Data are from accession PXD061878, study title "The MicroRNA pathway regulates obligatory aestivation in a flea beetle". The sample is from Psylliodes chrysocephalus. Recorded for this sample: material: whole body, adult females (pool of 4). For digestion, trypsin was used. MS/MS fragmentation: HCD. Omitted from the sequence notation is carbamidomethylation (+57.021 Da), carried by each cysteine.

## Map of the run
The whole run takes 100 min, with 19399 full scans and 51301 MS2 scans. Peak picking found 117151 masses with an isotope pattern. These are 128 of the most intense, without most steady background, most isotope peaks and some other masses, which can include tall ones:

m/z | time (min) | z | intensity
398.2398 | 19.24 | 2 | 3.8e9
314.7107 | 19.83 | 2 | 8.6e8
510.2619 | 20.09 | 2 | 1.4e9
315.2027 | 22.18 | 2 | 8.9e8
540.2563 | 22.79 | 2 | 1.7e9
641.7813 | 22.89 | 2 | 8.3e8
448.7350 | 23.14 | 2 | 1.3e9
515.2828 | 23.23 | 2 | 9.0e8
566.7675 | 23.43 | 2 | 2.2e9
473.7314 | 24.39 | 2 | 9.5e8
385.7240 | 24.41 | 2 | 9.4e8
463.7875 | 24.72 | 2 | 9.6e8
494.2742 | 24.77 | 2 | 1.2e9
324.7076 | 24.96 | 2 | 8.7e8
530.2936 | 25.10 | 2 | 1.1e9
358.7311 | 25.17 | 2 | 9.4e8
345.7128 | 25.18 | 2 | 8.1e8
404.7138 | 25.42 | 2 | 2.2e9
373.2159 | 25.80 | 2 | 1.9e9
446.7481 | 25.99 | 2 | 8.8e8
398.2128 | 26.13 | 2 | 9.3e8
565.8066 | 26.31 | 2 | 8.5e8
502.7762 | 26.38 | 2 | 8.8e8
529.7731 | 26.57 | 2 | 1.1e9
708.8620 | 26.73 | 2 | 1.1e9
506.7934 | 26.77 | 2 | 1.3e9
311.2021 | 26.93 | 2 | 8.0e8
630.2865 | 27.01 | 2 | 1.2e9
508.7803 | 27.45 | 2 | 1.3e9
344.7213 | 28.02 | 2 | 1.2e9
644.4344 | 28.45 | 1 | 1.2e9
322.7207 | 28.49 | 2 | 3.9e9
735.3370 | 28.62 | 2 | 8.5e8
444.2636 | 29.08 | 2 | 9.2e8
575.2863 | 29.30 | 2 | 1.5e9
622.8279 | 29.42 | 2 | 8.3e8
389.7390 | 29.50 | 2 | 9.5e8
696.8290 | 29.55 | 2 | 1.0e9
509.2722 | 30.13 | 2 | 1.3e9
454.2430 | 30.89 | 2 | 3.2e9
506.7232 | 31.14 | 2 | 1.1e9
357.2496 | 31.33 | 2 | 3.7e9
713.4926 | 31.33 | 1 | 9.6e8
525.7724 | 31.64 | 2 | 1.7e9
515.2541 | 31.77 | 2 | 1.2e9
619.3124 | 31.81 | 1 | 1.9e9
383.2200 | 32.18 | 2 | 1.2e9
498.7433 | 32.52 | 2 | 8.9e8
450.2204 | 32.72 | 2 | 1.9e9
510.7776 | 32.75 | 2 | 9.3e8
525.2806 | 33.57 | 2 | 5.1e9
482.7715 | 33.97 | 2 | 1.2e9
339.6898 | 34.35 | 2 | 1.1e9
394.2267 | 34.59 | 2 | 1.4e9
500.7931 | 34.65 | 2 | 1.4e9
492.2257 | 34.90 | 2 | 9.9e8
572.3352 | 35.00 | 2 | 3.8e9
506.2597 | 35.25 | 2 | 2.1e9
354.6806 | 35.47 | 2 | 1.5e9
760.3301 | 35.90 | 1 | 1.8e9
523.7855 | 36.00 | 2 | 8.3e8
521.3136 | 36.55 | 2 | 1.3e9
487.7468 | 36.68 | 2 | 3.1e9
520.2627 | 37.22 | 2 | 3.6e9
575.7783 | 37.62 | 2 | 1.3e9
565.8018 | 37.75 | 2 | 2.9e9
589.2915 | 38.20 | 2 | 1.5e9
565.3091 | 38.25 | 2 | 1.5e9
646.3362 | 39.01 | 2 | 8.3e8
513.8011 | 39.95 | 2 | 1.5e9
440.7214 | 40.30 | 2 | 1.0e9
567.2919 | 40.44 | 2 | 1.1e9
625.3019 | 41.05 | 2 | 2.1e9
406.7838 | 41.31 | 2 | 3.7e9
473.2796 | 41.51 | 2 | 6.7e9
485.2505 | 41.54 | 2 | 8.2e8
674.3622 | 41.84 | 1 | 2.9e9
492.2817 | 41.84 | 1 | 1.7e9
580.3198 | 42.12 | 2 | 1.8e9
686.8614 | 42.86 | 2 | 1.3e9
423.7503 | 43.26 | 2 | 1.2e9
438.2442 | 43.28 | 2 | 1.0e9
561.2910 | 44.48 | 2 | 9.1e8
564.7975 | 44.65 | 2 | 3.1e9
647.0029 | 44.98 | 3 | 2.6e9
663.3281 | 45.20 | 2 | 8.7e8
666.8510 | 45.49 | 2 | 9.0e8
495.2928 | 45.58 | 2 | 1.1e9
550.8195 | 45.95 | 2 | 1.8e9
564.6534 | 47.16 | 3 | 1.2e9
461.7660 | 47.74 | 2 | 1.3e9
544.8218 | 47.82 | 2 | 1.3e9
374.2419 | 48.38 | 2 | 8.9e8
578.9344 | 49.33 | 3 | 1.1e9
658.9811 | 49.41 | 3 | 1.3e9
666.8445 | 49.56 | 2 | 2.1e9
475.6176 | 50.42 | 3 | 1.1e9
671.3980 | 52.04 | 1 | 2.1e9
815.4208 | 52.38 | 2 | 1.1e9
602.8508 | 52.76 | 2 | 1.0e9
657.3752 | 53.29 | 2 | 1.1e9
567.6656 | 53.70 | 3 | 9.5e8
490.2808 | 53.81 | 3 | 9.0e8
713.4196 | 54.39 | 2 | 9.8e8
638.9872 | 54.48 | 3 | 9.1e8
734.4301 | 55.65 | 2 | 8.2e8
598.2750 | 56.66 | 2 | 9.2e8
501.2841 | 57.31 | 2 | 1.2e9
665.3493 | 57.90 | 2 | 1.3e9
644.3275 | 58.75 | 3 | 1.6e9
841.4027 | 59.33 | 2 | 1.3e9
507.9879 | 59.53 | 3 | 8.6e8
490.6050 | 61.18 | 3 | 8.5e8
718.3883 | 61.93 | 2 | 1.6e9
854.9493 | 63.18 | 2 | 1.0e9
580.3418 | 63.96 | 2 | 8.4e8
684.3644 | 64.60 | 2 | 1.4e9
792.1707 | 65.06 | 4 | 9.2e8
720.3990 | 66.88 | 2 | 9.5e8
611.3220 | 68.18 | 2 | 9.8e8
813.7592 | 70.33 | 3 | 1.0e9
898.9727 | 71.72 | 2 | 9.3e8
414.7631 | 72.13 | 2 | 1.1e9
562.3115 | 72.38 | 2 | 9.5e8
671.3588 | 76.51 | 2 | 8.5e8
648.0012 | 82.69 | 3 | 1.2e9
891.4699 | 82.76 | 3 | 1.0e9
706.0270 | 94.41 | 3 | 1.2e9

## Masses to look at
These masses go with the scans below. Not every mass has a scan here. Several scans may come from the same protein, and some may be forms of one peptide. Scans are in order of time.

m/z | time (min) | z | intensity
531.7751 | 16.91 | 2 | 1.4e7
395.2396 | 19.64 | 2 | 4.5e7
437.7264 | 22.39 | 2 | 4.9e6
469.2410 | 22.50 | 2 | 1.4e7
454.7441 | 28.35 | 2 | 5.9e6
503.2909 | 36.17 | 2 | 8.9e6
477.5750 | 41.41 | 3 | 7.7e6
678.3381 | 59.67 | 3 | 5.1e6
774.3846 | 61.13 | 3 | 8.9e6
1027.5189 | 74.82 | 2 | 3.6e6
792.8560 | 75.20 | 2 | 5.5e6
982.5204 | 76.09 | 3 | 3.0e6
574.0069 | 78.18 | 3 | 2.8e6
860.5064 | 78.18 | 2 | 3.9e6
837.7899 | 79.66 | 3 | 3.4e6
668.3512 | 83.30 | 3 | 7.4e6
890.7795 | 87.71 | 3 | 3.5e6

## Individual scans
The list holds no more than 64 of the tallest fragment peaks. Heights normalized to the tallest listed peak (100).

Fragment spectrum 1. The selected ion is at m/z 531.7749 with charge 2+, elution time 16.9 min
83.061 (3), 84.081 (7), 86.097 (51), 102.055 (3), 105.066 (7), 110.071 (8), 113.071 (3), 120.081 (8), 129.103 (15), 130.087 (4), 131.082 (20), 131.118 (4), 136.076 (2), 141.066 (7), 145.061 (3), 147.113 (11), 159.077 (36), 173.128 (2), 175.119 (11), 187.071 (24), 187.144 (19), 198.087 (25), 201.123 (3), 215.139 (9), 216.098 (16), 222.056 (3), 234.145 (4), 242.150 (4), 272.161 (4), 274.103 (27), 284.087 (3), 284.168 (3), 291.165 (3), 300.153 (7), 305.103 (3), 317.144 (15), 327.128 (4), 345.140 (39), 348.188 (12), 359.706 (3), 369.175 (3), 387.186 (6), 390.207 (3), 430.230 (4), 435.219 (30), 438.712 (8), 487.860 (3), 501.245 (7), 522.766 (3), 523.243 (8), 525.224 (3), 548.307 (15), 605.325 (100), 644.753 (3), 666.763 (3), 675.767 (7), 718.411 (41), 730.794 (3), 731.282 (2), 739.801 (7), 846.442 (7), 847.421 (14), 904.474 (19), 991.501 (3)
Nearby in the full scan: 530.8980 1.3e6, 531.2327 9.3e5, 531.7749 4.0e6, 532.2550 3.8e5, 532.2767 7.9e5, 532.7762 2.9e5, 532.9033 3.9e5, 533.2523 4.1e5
Ion assignments:
147.113,y1 +K
234.145,y2 +S
216.098,b2 +TN
317.144,b3 +T
430.230,b4 +L
129.103,y1-H2O
130.087,y1-NH3
198.087,b2-H2O
522.766,precursor-H2O^2+
84.081,Imm-K-NH3
86.097,Imm-L/I
Interpretation: TNTLPSNTSK
Chance of being right: 25%

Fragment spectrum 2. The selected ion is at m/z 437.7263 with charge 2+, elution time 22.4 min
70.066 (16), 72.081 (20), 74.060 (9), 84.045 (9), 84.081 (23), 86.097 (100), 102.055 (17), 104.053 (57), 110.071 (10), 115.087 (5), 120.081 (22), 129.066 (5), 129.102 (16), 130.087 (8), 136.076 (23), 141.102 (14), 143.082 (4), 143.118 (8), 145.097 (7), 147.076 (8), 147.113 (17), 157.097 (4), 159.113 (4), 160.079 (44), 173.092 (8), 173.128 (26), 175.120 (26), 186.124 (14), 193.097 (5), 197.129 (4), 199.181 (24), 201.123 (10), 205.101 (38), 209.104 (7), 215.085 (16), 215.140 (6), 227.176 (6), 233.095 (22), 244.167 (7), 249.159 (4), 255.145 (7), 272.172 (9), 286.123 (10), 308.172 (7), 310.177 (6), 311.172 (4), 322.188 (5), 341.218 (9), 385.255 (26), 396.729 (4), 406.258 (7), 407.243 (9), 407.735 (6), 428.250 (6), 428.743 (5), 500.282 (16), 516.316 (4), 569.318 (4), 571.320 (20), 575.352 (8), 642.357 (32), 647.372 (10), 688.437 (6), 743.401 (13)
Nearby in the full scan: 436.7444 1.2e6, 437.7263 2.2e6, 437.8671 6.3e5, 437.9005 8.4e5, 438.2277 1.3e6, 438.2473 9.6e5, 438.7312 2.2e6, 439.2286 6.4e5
Ion assignments:
175.120,y1 +R
272.172,y2 +P
385.255,y3 +I
500.282,y4 +D
571.320,y5 +A
642.357,y6 +A
743.401,y7 +T
233.095,b2 +MT
255.145,y2-NH3
215.085,b2-H2O
286.123,b3-H2O
205.101,a2
115.087,internal-AA-CO
143.082,internal-AA
145.097,internal-TA-CO
173.092,internal-TA
70.066,Imm-P
74.060,Imm-T
86.097,Imm-L/I
104.053,Imm-M
Interpretation: MTAADIPR
Chance of being right: 99%
From: Glycylpeptide N-tetradecanoyltransferase (PSYICH_LOCUS3245, A0A9P0CL48)

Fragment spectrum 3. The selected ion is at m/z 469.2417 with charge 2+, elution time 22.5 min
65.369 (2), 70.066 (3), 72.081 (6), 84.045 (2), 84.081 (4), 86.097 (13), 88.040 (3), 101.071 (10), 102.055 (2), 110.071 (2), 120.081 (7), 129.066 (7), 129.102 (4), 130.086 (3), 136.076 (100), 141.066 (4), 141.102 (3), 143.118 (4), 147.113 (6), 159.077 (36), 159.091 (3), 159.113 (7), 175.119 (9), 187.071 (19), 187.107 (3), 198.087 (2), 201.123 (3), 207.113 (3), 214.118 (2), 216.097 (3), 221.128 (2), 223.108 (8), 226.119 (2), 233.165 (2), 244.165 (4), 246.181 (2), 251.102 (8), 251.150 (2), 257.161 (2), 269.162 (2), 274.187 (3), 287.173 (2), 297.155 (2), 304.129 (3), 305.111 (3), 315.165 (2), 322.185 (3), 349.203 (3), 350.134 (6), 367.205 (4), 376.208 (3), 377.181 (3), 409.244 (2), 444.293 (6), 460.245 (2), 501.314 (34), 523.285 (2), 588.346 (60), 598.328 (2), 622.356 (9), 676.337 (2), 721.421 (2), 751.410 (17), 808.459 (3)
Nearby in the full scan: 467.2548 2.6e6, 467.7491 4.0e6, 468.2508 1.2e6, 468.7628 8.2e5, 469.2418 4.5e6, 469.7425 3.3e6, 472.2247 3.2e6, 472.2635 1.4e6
Ion assignments:
175.119,y1 +R
274.187,y2 +V
444.293,y4 +GI
501.314,y5 +G
588.346,y6 +S
751.410,y7 +Y
376.208,y7^2+
187.071,b2 +DA
350.134,b3 +Y
257.161,y2-NH3
367.205,y7-H2O^2+
88.040,a1
159.077,a2
223.108,internal-YS-CO
251.102,internal-YS
315.165,internal-SGGI
72.081,Imm-V
86.097,Imm-L/I
136.076,Imm-Y
Interpretation: DAYSGGIVR
Chance of being right: 99%
From: Proteasome subunit beta (PSYICH_LOCUS10432, A0A9P0GI51)

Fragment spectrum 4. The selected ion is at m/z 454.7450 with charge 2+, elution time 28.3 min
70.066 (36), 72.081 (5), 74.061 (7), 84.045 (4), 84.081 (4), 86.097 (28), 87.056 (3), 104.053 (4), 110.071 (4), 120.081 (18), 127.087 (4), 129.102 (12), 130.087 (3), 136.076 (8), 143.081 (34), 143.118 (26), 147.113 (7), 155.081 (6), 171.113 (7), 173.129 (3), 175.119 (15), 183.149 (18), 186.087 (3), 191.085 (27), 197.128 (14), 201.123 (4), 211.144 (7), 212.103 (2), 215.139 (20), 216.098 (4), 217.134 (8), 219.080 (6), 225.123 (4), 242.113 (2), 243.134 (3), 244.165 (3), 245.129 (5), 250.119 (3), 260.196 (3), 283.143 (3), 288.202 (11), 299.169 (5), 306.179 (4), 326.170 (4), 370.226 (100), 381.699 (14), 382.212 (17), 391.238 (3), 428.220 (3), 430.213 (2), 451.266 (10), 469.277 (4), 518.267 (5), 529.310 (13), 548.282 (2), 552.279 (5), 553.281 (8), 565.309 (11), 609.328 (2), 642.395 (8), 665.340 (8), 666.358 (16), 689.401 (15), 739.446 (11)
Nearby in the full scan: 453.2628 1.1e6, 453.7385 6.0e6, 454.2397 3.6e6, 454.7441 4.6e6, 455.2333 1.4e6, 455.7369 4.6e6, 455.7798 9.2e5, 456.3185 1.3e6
Ion assignments:
175.119,y1 +R
288.202,y2 +L
451.266,y3 +Y
565.309,y4 +N
666.358,y5 +T
243.134,b2 +EL
548.282,y4-NH3
225.123,b2-H2O
326.170,b3-H2O
215.139,a2
74.061,Imm-T
84.045,Imm-E-H2O
86.097,Imm-L/I
87.056,Imm-N
136.076,Imm-Y
Interpretation: ELTNYLR
Chance of being right: 90%
From: CHK kinase-like domain-containing protein (PSYICH_LOCUS9448, A0A9P0CYF7)

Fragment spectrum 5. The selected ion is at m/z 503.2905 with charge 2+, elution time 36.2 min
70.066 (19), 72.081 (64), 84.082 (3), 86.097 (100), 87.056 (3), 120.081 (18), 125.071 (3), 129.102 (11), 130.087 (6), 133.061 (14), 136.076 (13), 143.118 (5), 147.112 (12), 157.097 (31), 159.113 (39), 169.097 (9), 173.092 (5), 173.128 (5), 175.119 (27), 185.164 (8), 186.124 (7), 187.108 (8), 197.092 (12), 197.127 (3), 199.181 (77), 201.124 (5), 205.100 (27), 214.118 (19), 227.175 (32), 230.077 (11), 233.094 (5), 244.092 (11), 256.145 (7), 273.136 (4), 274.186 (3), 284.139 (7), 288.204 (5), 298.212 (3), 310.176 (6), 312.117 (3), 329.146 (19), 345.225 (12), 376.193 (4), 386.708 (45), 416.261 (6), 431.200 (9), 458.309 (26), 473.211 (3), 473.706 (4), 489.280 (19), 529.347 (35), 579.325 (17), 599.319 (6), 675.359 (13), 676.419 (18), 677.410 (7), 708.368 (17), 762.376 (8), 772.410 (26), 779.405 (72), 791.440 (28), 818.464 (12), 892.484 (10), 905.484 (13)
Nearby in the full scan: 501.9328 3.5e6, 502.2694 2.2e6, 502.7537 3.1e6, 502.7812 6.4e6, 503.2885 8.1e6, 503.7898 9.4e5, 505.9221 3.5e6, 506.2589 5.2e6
Ion assignments:
175.119,y1 +R
416.261,y3 +LQ
579.325,y4 +Y
708.368,y5 +E
779.405,y6 +A
892.484,y7 +L
227.175,b2 +LL
298.212,b3 +A
762.376,y6-NH3
199.181,a2
86.097,Imm-L/I
136.076,Imm-Y
Interpretation: LLAEYLQR
Chance of being right: 99%
From: Glycylpeptide N-tetradecanoyltransferase (PSYICH_LOCUS3245, A0A9P0CL48)

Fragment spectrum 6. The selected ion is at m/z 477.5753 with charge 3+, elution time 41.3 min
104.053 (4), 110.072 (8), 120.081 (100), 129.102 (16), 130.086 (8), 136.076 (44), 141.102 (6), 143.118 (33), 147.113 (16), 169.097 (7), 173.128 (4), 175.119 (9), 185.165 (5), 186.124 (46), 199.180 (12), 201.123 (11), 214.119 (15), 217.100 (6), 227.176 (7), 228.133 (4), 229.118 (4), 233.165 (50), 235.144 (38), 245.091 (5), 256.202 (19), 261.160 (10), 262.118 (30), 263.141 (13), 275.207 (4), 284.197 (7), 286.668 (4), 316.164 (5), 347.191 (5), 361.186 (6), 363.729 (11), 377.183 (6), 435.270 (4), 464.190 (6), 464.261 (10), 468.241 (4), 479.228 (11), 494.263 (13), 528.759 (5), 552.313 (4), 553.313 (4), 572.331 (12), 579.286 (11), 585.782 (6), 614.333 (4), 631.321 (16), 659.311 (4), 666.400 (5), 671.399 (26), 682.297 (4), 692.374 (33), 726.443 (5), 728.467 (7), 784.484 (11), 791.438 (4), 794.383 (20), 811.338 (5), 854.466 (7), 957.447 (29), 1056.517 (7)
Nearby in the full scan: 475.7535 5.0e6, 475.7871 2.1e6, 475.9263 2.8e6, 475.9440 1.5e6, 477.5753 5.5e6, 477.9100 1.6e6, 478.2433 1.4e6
Ion assignments:
147.113,y1 +K
347.191,y3 +AE
494.263,y4 +F
631.321,y5 +H
316.164,y5^2+
794.383,y6 +Y
957.447,y7 +Y
479.228,y7^2+
1056.517,y8 +V
528.759,y8^2+
585.782,y9^2+ +N
659.311,y10^2+ +F
261.160,b2 +LF
129.102,y1-H2O
130.086,y1-NH3
233.165,a2
186.124,internal-NV-CO
214.119,internal-NV
235.144,internal-VY-CO
262.118,internal-FN
263.141,internal-VY
361.186,internal-FNV
377.183,internal-NVY
464.190,internal-YYH
110.072,Imm-H
120.081,Imm-F
136.076,Imm-Y
Interpretation: LFNVYYHFAEK
Chance of being right: 99%
From: CHK kinase-like domain-containing protein (PSYICH_LOCUS9448, A0A9P0CYF7)

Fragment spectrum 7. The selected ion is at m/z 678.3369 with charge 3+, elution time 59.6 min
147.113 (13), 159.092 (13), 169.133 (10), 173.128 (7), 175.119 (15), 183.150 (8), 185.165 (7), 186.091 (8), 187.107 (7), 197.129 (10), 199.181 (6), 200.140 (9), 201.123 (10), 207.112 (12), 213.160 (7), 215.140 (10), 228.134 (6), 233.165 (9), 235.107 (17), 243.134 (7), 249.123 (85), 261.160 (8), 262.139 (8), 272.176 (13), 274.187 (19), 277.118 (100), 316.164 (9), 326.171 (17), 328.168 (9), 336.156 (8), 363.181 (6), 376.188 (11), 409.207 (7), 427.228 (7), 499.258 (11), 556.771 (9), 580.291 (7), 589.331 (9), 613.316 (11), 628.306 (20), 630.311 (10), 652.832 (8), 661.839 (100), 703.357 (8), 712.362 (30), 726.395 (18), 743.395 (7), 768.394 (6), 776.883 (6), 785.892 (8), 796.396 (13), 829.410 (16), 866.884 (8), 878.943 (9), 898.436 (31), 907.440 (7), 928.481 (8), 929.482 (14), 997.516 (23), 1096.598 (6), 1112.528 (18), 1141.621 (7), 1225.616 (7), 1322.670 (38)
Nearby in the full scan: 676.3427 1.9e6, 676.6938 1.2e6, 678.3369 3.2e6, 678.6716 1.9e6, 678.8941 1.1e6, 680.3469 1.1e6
Ion assignments:
175.119,y1 +R
274.187,y2 +V
589.331,y5 +SVE
726.395,y6 +H
898.436,y8 +GD
997.516,y9 +V
499.258,y9^2+
1112.528,y10 +D
556.771,y10^2+
1225.616,y11 +I
613.316,y11^2+
1322.670,y12 +P
661.839,y12^2+
712.362,y13^2+ +T
785.892,y14^2+ +F
829.410,y15^2+ +S
878.943,y16^2+ +V
277.118,b2 +FE
376.188,b3 +V
652.832,y12-H2O^2+
703.357,y13-H2O^2+
776.883,y14-H2O^2+
249.123,a2
187.107,internal-VS
207.112,internal-SF-CO
235.107,internal-SF
326.171,internal-PID
336.156,internal-SFT
Interpretation: FEVSFTPIDVGDHSVEVR
Chance of being right: 99%
From: Filamin (PSYICH_LOCUS5503, A0A9P0CTB2)

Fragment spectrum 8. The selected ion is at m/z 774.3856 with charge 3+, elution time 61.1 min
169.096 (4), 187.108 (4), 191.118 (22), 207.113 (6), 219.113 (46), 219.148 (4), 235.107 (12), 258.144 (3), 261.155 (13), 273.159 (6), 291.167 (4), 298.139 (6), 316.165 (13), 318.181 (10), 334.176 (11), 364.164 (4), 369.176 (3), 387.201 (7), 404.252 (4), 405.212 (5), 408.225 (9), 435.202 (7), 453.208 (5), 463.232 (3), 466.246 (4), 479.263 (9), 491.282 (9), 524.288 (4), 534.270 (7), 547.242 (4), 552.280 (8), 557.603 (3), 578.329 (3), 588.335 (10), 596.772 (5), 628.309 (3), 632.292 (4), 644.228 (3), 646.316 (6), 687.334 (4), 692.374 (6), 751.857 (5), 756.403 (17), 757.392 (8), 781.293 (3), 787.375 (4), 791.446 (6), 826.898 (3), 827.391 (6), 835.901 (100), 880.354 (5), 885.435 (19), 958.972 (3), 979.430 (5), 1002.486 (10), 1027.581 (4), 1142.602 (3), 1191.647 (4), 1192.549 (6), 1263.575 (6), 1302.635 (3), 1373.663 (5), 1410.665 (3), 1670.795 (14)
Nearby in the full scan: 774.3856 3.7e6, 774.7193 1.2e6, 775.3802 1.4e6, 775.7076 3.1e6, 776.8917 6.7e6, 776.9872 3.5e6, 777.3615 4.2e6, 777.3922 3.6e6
Ion assignments:
261.155,y2 +NK
408.225,y3 +F
479.263,y4 +A
578.329,y5 +V
692.374,y6 +N
791.446,y7 +V
1142.602,y10 +DHV
1302.635,y11 +C
1373.663,y12 +A
687.334,y12^2+
751.857,y13^2+ +E
787.375,y14^2+ +A
1670.795,y15 +P
835.901,y15^2+
885.435,y16^2+ +V
958.972,y17^2+ +F
1002.486,y18^2+ +S
219.113,b2 +FA
318.181,b3 +V
405.212,b4 +S
552.280,b5 +F
826.898,y15-H2O^2+
827.391,y15-NH3^2+
387.201,b4-H2O
534.270,b5-H2O
191.118,a2
524.288,a5
169.096,internal-PA
187.108,internal-VS
207.113,internal-SF-CO
235.107,internal-SF
258.144,internal-AVS
298.139,internal-PAE
316.165,internal-VSF-H2O
334.176,internal-VSF
369.176,internal-PAEA
Interpretation: FAVSFVPAEACDHVVNVAFNK
Chance of being right: 99%
From: Filamin (PSYICH_LOCUS5503, A0A9P0CTB2)

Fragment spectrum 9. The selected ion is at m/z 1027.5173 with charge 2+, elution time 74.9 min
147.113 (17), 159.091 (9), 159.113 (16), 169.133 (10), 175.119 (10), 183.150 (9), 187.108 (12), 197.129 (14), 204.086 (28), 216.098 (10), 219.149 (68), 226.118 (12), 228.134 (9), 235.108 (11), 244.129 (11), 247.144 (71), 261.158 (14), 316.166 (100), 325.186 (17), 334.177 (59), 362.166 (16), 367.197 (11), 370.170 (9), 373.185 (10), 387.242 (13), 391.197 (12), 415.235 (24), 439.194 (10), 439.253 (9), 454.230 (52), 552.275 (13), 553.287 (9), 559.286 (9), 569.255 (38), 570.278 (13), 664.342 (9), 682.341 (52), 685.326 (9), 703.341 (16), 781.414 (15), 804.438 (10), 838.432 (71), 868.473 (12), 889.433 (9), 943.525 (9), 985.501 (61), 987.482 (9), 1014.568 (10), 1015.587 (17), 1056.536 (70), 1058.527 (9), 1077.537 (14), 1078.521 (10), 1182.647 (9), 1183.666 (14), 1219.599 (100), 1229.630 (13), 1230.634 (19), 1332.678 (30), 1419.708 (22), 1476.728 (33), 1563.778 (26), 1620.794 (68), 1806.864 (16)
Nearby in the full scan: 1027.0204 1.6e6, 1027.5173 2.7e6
Ion assignments:
147.113,y1 +K
367.197,y3 +GY
454.230,y4 +S
569.255,y5 +D
682.341,y6 +L
781.414,y7 +V
838.432,y8 +G
985.501,y9 +F
1056.536,y10 +A
1219.599,y11 +Y
1332.678,y12 +I
1419.708,y13 +S
1476.728,y14 +G
1563.778,y15 +S
1620.794,y16 +G
247.144,b2 +VF
334.177,b3 +S
316.166,b3-H2O
415.235,b4-H2O
559.286,b6-H2O
703.341,b8-H2O
219.149,a2
159.113,internal-SV-CO
187.108,internal-SV
226.118,internal-SVG-H2O
235.108,internal-FS
244.129,internal-SVG
391.197,internal-FSVG
Interpretation: VFSVGSGSIYAFGVLDSGYK isolated at M+1
Chance of being right: 99%
From: Proteasome subunit beta (PSYICH_LOCUS10432, A0A9P0GI51)

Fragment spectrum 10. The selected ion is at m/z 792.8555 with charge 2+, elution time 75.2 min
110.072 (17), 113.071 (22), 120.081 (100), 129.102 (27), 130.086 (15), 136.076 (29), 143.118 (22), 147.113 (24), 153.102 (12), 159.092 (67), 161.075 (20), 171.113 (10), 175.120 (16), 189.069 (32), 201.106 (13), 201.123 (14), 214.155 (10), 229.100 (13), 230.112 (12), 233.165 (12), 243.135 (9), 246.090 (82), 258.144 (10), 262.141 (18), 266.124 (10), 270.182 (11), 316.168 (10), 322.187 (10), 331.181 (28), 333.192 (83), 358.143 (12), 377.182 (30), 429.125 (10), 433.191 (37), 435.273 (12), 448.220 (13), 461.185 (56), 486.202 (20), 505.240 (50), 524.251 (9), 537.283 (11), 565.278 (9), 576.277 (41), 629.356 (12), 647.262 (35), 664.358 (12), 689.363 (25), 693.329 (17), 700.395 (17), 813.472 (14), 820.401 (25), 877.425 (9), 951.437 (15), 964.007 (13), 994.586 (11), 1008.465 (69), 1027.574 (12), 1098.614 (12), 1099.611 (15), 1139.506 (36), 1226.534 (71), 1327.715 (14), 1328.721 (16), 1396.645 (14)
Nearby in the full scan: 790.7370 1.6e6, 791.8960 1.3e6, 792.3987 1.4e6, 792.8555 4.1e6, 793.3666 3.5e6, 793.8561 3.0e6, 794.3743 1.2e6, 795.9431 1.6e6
Ion assignments:
147.113,y1 +K
262.141,y2 +D
448.220,y3 +W
505.240,y4 +G
576.277,y5 +A
689.363,y6 +L
820.401,y7 +M
951.437,y8 +M
1008.465,y9 +G
1139.506,y10 +M
1226.534,y11 +S
1396.645,y13 +GL
189.069,b2 +GM
246.090,b3 +G
129.102,y1-H2O
130.086,y1-NH3
161.075,a2
143.118,internal-GL-CO
171.113,internal-GL
201.123,internal-LS
258.144,internal-GLS
316.168,internal-MLA
433.191,internal-GMML
159.092,Imm-W
Interpretation: GMGLSMGMMLAGWDK
Chance of being right: 99%
From: Proteasome subunit beta (PSYICH_LOCUS10432, A0A9P0GI51)

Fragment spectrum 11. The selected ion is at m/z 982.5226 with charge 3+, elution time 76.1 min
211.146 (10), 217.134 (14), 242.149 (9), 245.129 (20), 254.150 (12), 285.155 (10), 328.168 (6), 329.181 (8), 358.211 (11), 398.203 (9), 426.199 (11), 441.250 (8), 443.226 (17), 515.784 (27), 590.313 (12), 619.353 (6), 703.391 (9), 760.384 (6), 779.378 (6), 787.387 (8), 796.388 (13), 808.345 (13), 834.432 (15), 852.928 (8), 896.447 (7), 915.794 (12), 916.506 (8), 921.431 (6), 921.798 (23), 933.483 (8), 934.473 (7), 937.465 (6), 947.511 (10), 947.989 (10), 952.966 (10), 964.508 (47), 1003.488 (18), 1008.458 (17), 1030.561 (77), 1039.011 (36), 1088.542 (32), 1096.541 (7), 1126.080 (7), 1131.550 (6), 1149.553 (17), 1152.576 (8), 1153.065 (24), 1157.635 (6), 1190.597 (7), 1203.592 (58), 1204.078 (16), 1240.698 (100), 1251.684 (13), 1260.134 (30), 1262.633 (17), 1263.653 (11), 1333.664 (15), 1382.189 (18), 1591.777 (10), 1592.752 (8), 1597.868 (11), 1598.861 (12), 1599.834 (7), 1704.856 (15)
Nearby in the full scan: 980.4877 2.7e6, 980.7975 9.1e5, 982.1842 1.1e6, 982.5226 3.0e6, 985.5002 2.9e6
Ion assignments:
590.313,y6
703.391,y7 +I
834.432,y8 +M
1030.561,y10 +PV
515.784,y10^2+
1240.698,y12 +PI
1251.684,y24^2+
329.181,b4
443.226,b5 +N
1190.597,b12
1591.777,b16
796.388,b16^2+
1704.856,b17 +I
852.928,b17^2+
254.150,b3-H2O
426.199,b5-NH3
964.508,b10-H2O
787.387,b16-H2O^2+
211.146,internal-IP
242.149,internal-LAG
285.155,internal-LGN
328.168,internal-PVM
441.250,internal-IPVM
Interpretation: ASLGNPEVTLHAADTNIPIPVMISLAGDK isolated at M+1
Chance of being right: 90%
From: Filamin (PSYICH_LOCUS5503, A0A9P0CTB2)

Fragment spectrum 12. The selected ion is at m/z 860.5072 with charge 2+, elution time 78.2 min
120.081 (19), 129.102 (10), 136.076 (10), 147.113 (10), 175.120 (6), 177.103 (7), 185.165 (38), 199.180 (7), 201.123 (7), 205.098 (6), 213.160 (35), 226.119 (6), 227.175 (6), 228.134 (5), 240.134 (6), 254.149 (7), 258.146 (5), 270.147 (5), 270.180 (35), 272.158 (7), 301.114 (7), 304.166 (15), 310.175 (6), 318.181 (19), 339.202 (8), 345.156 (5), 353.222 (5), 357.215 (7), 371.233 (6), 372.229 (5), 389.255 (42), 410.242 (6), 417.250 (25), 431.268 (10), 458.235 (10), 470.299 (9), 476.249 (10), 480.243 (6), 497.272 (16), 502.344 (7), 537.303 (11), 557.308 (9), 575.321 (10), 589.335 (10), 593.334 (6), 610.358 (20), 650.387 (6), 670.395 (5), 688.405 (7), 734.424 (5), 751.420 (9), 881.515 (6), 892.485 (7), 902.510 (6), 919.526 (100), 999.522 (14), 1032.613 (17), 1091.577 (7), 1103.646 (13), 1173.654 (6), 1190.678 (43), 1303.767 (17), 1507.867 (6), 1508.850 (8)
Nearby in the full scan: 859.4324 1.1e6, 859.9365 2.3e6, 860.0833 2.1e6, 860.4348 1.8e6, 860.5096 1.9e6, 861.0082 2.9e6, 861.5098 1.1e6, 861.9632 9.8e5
Ion assignments:
147.113,y1 +K
310.175,y2 +Y
537.303,y4 +NI
650.387,y5 +L
919.526,y8 +PAT
1032.613,y9 +I
1103.646,y10 +A
1190.678,y11 +S
1303.767,y12 +I
1507.867,y14 +GF
213.160,b2 +LV
270.180,b3 +G
417.250,b4 +F
688.405,b7 +ISA
129.102,y1-H2O
902.510,y8-NH3
1173.654,y11-NH3
670.395,b7-H2O
185.165,a2
389.255,a4
177.103,internal-GF-CO
201.123,internal-IS
205.098,internal-GF
228.134,internal-LN
254.149,internal-ISA-H2O
270.147,internal-PAT
272.158,internal-ISA
304.166,internal-VGF
318.181,internal-GFI
497.272,internal-PATLN
610.358,internal-PATLNI
120.081,Imm-F
136.076,Imm-Y
Interpretation: LVGFISAIPATLNIYK
Chance of being right: 99%
From: Glycylpeptide N-tetradecanoyltransferase (PSYICH_LOCUS3245, A0A9P0CL48)

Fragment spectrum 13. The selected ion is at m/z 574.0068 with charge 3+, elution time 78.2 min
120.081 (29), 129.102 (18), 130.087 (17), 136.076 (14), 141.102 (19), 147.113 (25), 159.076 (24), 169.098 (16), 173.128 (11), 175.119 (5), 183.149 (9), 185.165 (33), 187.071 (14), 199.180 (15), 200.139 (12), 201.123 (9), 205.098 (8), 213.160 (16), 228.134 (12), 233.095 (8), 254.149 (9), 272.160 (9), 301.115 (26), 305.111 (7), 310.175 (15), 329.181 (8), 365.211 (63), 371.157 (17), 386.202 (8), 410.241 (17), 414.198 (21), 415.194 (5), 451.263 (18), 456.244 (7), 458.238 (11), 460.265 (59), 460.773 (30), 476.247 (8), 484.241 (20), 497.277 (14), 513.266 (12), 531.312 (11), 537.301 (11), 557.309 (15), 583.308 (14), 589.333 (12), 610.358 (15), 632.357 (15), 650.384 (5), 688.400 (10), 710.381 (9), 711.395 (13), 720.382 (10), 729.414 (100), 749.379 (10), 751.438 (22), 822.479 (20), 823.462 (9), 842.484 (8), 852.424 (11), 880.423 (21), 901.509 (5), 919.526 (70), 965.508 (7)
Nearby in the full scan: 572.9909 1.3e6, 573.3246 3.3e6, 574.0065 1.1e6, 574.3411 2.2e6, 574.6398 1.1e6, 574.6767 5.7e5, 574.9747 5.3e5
Same neutral mass as scan 12, at another charge and at about the same time. Shared peaks include scan 12's b2, b7, y1, y2, y4, y5 and y8.
Ion assignments:
147.113,y1 +K
310.175,y2 +Y
537.301,y4 +NI
650.384,y5 +L
751.438,y6 +T
822.479,y7 +A
919.526,y8 +P
460.265,y8^2+
213.160,b2 +LV
688.400,b7
129.102,y1-H2O
130.087,y1-NH3
901.509,y8-H2O
451.263,y8-H2O^2+
185.165,a2
254.149,internal-ISA-H2O
272.160,internal-ISA
329.181,internal-TLN
610.358,internal-PATLNI
120.081,Imm-F
136.076,Imm-Y
Interpretation: LVGFISAIPATLNIYK
Chance of being right: 99%
From: Glycylpeptide N-tetradecanoyltransferase (PSYICH_LOCUS3245, A0A9P0CL48)

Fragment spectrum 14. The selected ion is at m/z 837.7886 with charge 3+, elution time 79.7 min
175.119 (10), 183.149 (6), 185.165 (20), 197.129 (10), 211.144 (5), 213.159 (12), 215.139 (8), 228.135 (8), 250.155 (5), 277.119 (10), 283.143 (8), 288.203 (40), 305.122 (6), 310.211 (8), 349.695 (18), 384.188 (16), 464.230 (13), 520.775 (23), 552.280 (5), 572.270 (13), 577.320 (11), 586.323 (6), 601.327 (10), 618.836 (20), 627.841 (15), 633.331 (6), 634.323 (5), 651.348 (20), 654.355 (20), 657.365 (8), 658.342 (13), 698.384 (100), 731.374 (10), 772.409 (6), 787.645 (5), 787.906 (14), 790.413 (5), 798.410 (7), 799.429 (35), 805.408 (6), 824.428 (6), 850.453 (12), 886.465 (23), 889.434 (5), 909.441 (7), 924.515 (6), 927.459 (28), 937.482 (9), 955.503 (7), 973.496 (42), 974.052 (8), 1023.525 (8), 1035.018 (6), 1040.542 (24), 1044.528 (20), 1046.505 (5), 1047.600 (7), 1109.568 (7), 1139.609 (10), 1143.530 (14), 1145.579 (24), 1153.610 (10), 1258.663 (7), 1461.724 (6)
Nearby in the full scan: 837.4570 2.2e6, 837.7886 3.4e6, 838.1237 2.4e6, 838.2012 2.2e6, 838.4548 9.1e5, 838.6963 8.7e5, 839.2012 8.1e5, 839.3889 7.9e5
Ion assignments:
175.119,y1 +R
288.203,y2 +L
601.327,y5 +PTD
698.384,y6 +P
349.695,y6^2+
799.429,y7 +T
886.465,y8 +S
973.496,y9 +S
1044.528,y10 +A
1145.579,y11 +T
1258.663,y12 +I
824.428,y15^2+ +FEI
213.159,b2 +LV
310.211,b3 +P
1139.609,b11
185.165,a2
197.129,internal-VP
215.139,internal-IT
277.119,internal-FE
384.188,internal-PANT
552.280,internal-PANTPA
657.365,internal-PAVFEI
Interpretation: LVPANTPAVFEIITASSTPPTDLR isolated at M+1
Chance of being right: 99%
From: Filamin (PSYICH_LOCUS5503, A0A9P0CTB2)

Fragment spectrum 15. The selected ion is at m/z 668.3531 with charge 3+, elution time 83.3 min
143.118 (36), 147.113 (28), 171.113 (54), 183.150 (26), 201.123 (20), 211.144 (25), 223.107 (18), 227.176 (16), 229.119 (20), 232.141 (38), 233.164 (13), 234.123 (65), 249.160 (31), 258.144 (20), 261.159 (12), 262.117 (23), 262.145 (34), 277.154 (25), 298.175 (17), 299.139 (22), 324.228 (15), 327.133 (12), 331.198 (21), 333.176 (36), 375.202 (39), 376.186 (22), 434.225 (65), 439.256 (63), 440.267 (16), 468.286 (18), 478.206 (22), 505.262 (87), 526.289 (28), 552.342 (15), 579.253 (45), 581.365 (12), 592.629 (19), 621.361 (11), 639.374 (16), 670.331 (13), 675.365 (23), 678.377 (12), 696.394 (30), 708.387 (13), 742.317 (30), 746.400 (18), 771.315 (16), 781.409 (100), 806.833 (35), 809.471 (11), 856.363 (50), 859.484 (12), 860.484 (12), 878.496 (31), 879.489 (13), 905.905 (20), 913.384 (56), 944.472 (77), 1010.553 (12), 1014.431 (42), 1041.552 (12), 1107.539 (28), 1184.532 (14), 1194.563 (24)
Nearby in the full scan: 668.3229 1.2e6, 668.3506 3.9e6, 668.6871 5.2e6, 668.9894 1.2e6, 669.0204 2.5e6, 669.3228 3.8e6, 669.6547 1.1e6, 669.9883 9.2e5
Ion assignments:
147.113,y1 +K
333.176,y3 +AD
434.225,y4 +T
505.262,y5 +A
781.409,y7 +LY
944.472,y8 +Y
1107.539,y9 +Y
1194.563,y10 +S
171.113,b2 +VA
258.144,b3 +S
468.286,b5 +PI
581.365,b6 +L
696.394,b7 +D
809.471,b8 +L
678.377,b7-H2O
878.496,b9-H2O
1041.552,b10-H2O
143.118,a2
298.175,internal-SPI
324.228,internal-PIL
439.256,internal-PILD
552.342,internal-PILDL
639.374,internal-PILDLS
Interpretation: VASPILDLSYYLYATADK
Chance of being right: 99%
From: CHK kinase-like domain-containing protein (PSYICH_LOCUS9448, A0A9P0CYF7)

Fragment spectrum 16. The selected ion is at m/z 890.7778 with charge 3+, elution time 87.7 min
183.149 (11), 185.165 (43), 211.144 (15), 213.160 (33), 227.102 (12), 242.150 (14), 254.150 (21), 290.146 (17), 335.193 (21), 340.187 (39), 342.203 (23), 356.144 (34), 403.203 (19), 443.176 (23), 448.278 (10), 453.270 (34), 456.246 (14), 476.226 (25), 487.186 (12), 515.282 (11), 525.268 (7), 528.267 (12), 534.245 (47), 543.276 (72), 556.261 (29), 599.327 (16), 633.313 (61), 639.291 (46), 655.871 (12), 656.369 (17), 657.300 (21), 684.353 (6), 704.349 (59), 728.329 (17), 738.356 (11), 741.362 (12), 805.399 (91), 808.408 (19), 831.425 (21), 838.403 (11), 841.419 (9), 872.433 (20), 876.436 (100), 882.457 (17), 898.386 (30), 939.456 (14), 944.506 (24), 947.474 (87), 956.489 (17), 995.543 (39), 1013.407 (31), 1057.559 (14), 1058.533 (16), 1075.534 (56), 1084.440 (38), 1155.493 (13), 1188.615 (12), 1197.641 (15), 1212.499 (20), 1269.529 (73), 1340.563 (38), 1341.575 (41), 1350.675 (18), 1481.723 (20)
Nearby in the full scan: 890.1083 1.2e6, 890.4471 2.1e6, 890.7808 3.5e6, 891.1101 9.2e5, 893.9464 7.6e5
Ion assignments:
290.146,y2 +DR
476.226,y3 +W
639.291,y4 +Y
738.356,y5 +V
898.386,y6 +C
1013.407,y7 +D
1084.440,y8 +A
1155.493,y9 +A
1212.499,y10 +G
1269.529,y11 +G
1340.563,y12 +A
213.160,b2 +IV
342.203,b3 +E
684.353,b6 +IND
831.425,b7 +F
944.506,b8 +L
1197.641,b11-H2O
185.165,a2
242.150,internal-LAG
456.246,internal-VEIN
1341.575,y12 iso1
Interpretation: IVEINDFLLGTLAGGAADCVYWDR isolated at M+2
Chance of being right: 99%
From: Proteasome subunit beta (PSYICH_LOCUS10432, A0A9P0GI51)

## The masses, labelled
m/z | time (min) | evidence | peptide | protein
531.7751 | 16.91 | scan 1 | TNTLPSNTSK (only a guess) | -
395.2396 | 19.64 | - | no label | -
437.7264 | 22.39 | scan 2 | MTAADIPR | Glycylpeptide N-tetradecanoyltransferase (A0A9P0CL48)
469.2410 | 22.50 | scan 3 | DAYSGGIVR | Proteasome subunit beta (A0A9P0GI51)
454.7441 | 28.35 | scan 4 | ELTNYLR | CHK kinase-like domain-containing protein (A0A9P0CYF7)
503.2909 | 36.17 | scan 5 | LLAEYLQR | Glycylpeptide N-tetradecanoyltransferase (A0A9P0CL48)
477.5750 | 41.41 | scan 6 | LFNVYYHFAEK | CHK kinase-like domain-containing protein (A0A9P0CYF7)
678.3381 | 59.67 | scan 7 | FEVSFTPIDVGDHSVEVR | Filamin (A0A9P0CTB2)
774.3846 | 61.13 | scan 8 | FAVSFVPAEACDHVVNVAFNK | Filamin (A0A9P0CTB2)
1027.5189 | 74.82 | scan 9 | VFSVGSGSIYAFGVLDSGYK isolated at M+1 | Proteasome subunit beta (A0A9P0GI51)
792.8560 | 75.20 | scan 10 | GMGLSMGMMLAGWDK | Proteasome subunit beta (A0A9P0GI51)
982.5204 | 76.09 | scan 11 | ASLGNPEVTLHAADTNIPIPVMISLAGDK isolated at M+1 | Filamin (A0A9P0CTB2)
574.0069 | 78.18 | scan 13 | LVGFISAIPATLNIYK | Glycylpeptide N-tetradecanoyltransferase (A0A9P0CL48)
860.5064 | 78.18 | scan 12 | LVGFISAIPATLNIYK | Glycylpeptide N-tetradecanoyltransferase (A0A9P0CL48)
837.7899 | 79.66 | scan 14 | LVPANTPAVFEIITASSTPPTDLR isolated at M+1 | Filamin (A0A9P0CTB2)
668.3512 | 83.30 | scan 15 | VASPILDLSYYLYATADK | CHK kinase-like domain-containing protein (A0A9P0CYF7)
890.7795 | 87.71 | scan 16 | IVEINDFLLGTLAGGAADCVYWDR isolated at M+2 | Proteasome subunit beta (A0A9P0GI51)

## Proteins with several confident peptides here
- Scans 2, 5, 12 and 13: 3 peptides of Glycylpeptide N-tetradecanoyltransferase (PSYICH_LOCUS3245, A0A9P0CL48). These scans cover residues 208-223, 327-334 and 338-345 of its 481 residues.
- Scans 3, 9, 10 and 16: 4 peptides of Proteasome subunit beta (PSYICH_LOCUS10432, A0A9P0GI51). These scans cover residues 104-127, 162-176, 195-214 and 237-245 of its 279 residues.
- Scans 4, 6 and 15: 3 peptides of CHK kinase-like domain-containing protein (PSYICH_LOCUS9448, A0A9P0CYF7). These scans cover residues 322-339, 355-361 and 435-445 of its 447 residues.
- Scans 7, 8, 11 and 14: 4 peptides of Filamin (PSYICH_LOCUS5503, A0A9P0CTB2). These scans cover residues 16-39, 330-350, 596-613 and 1475-1503 of its 1742 residues.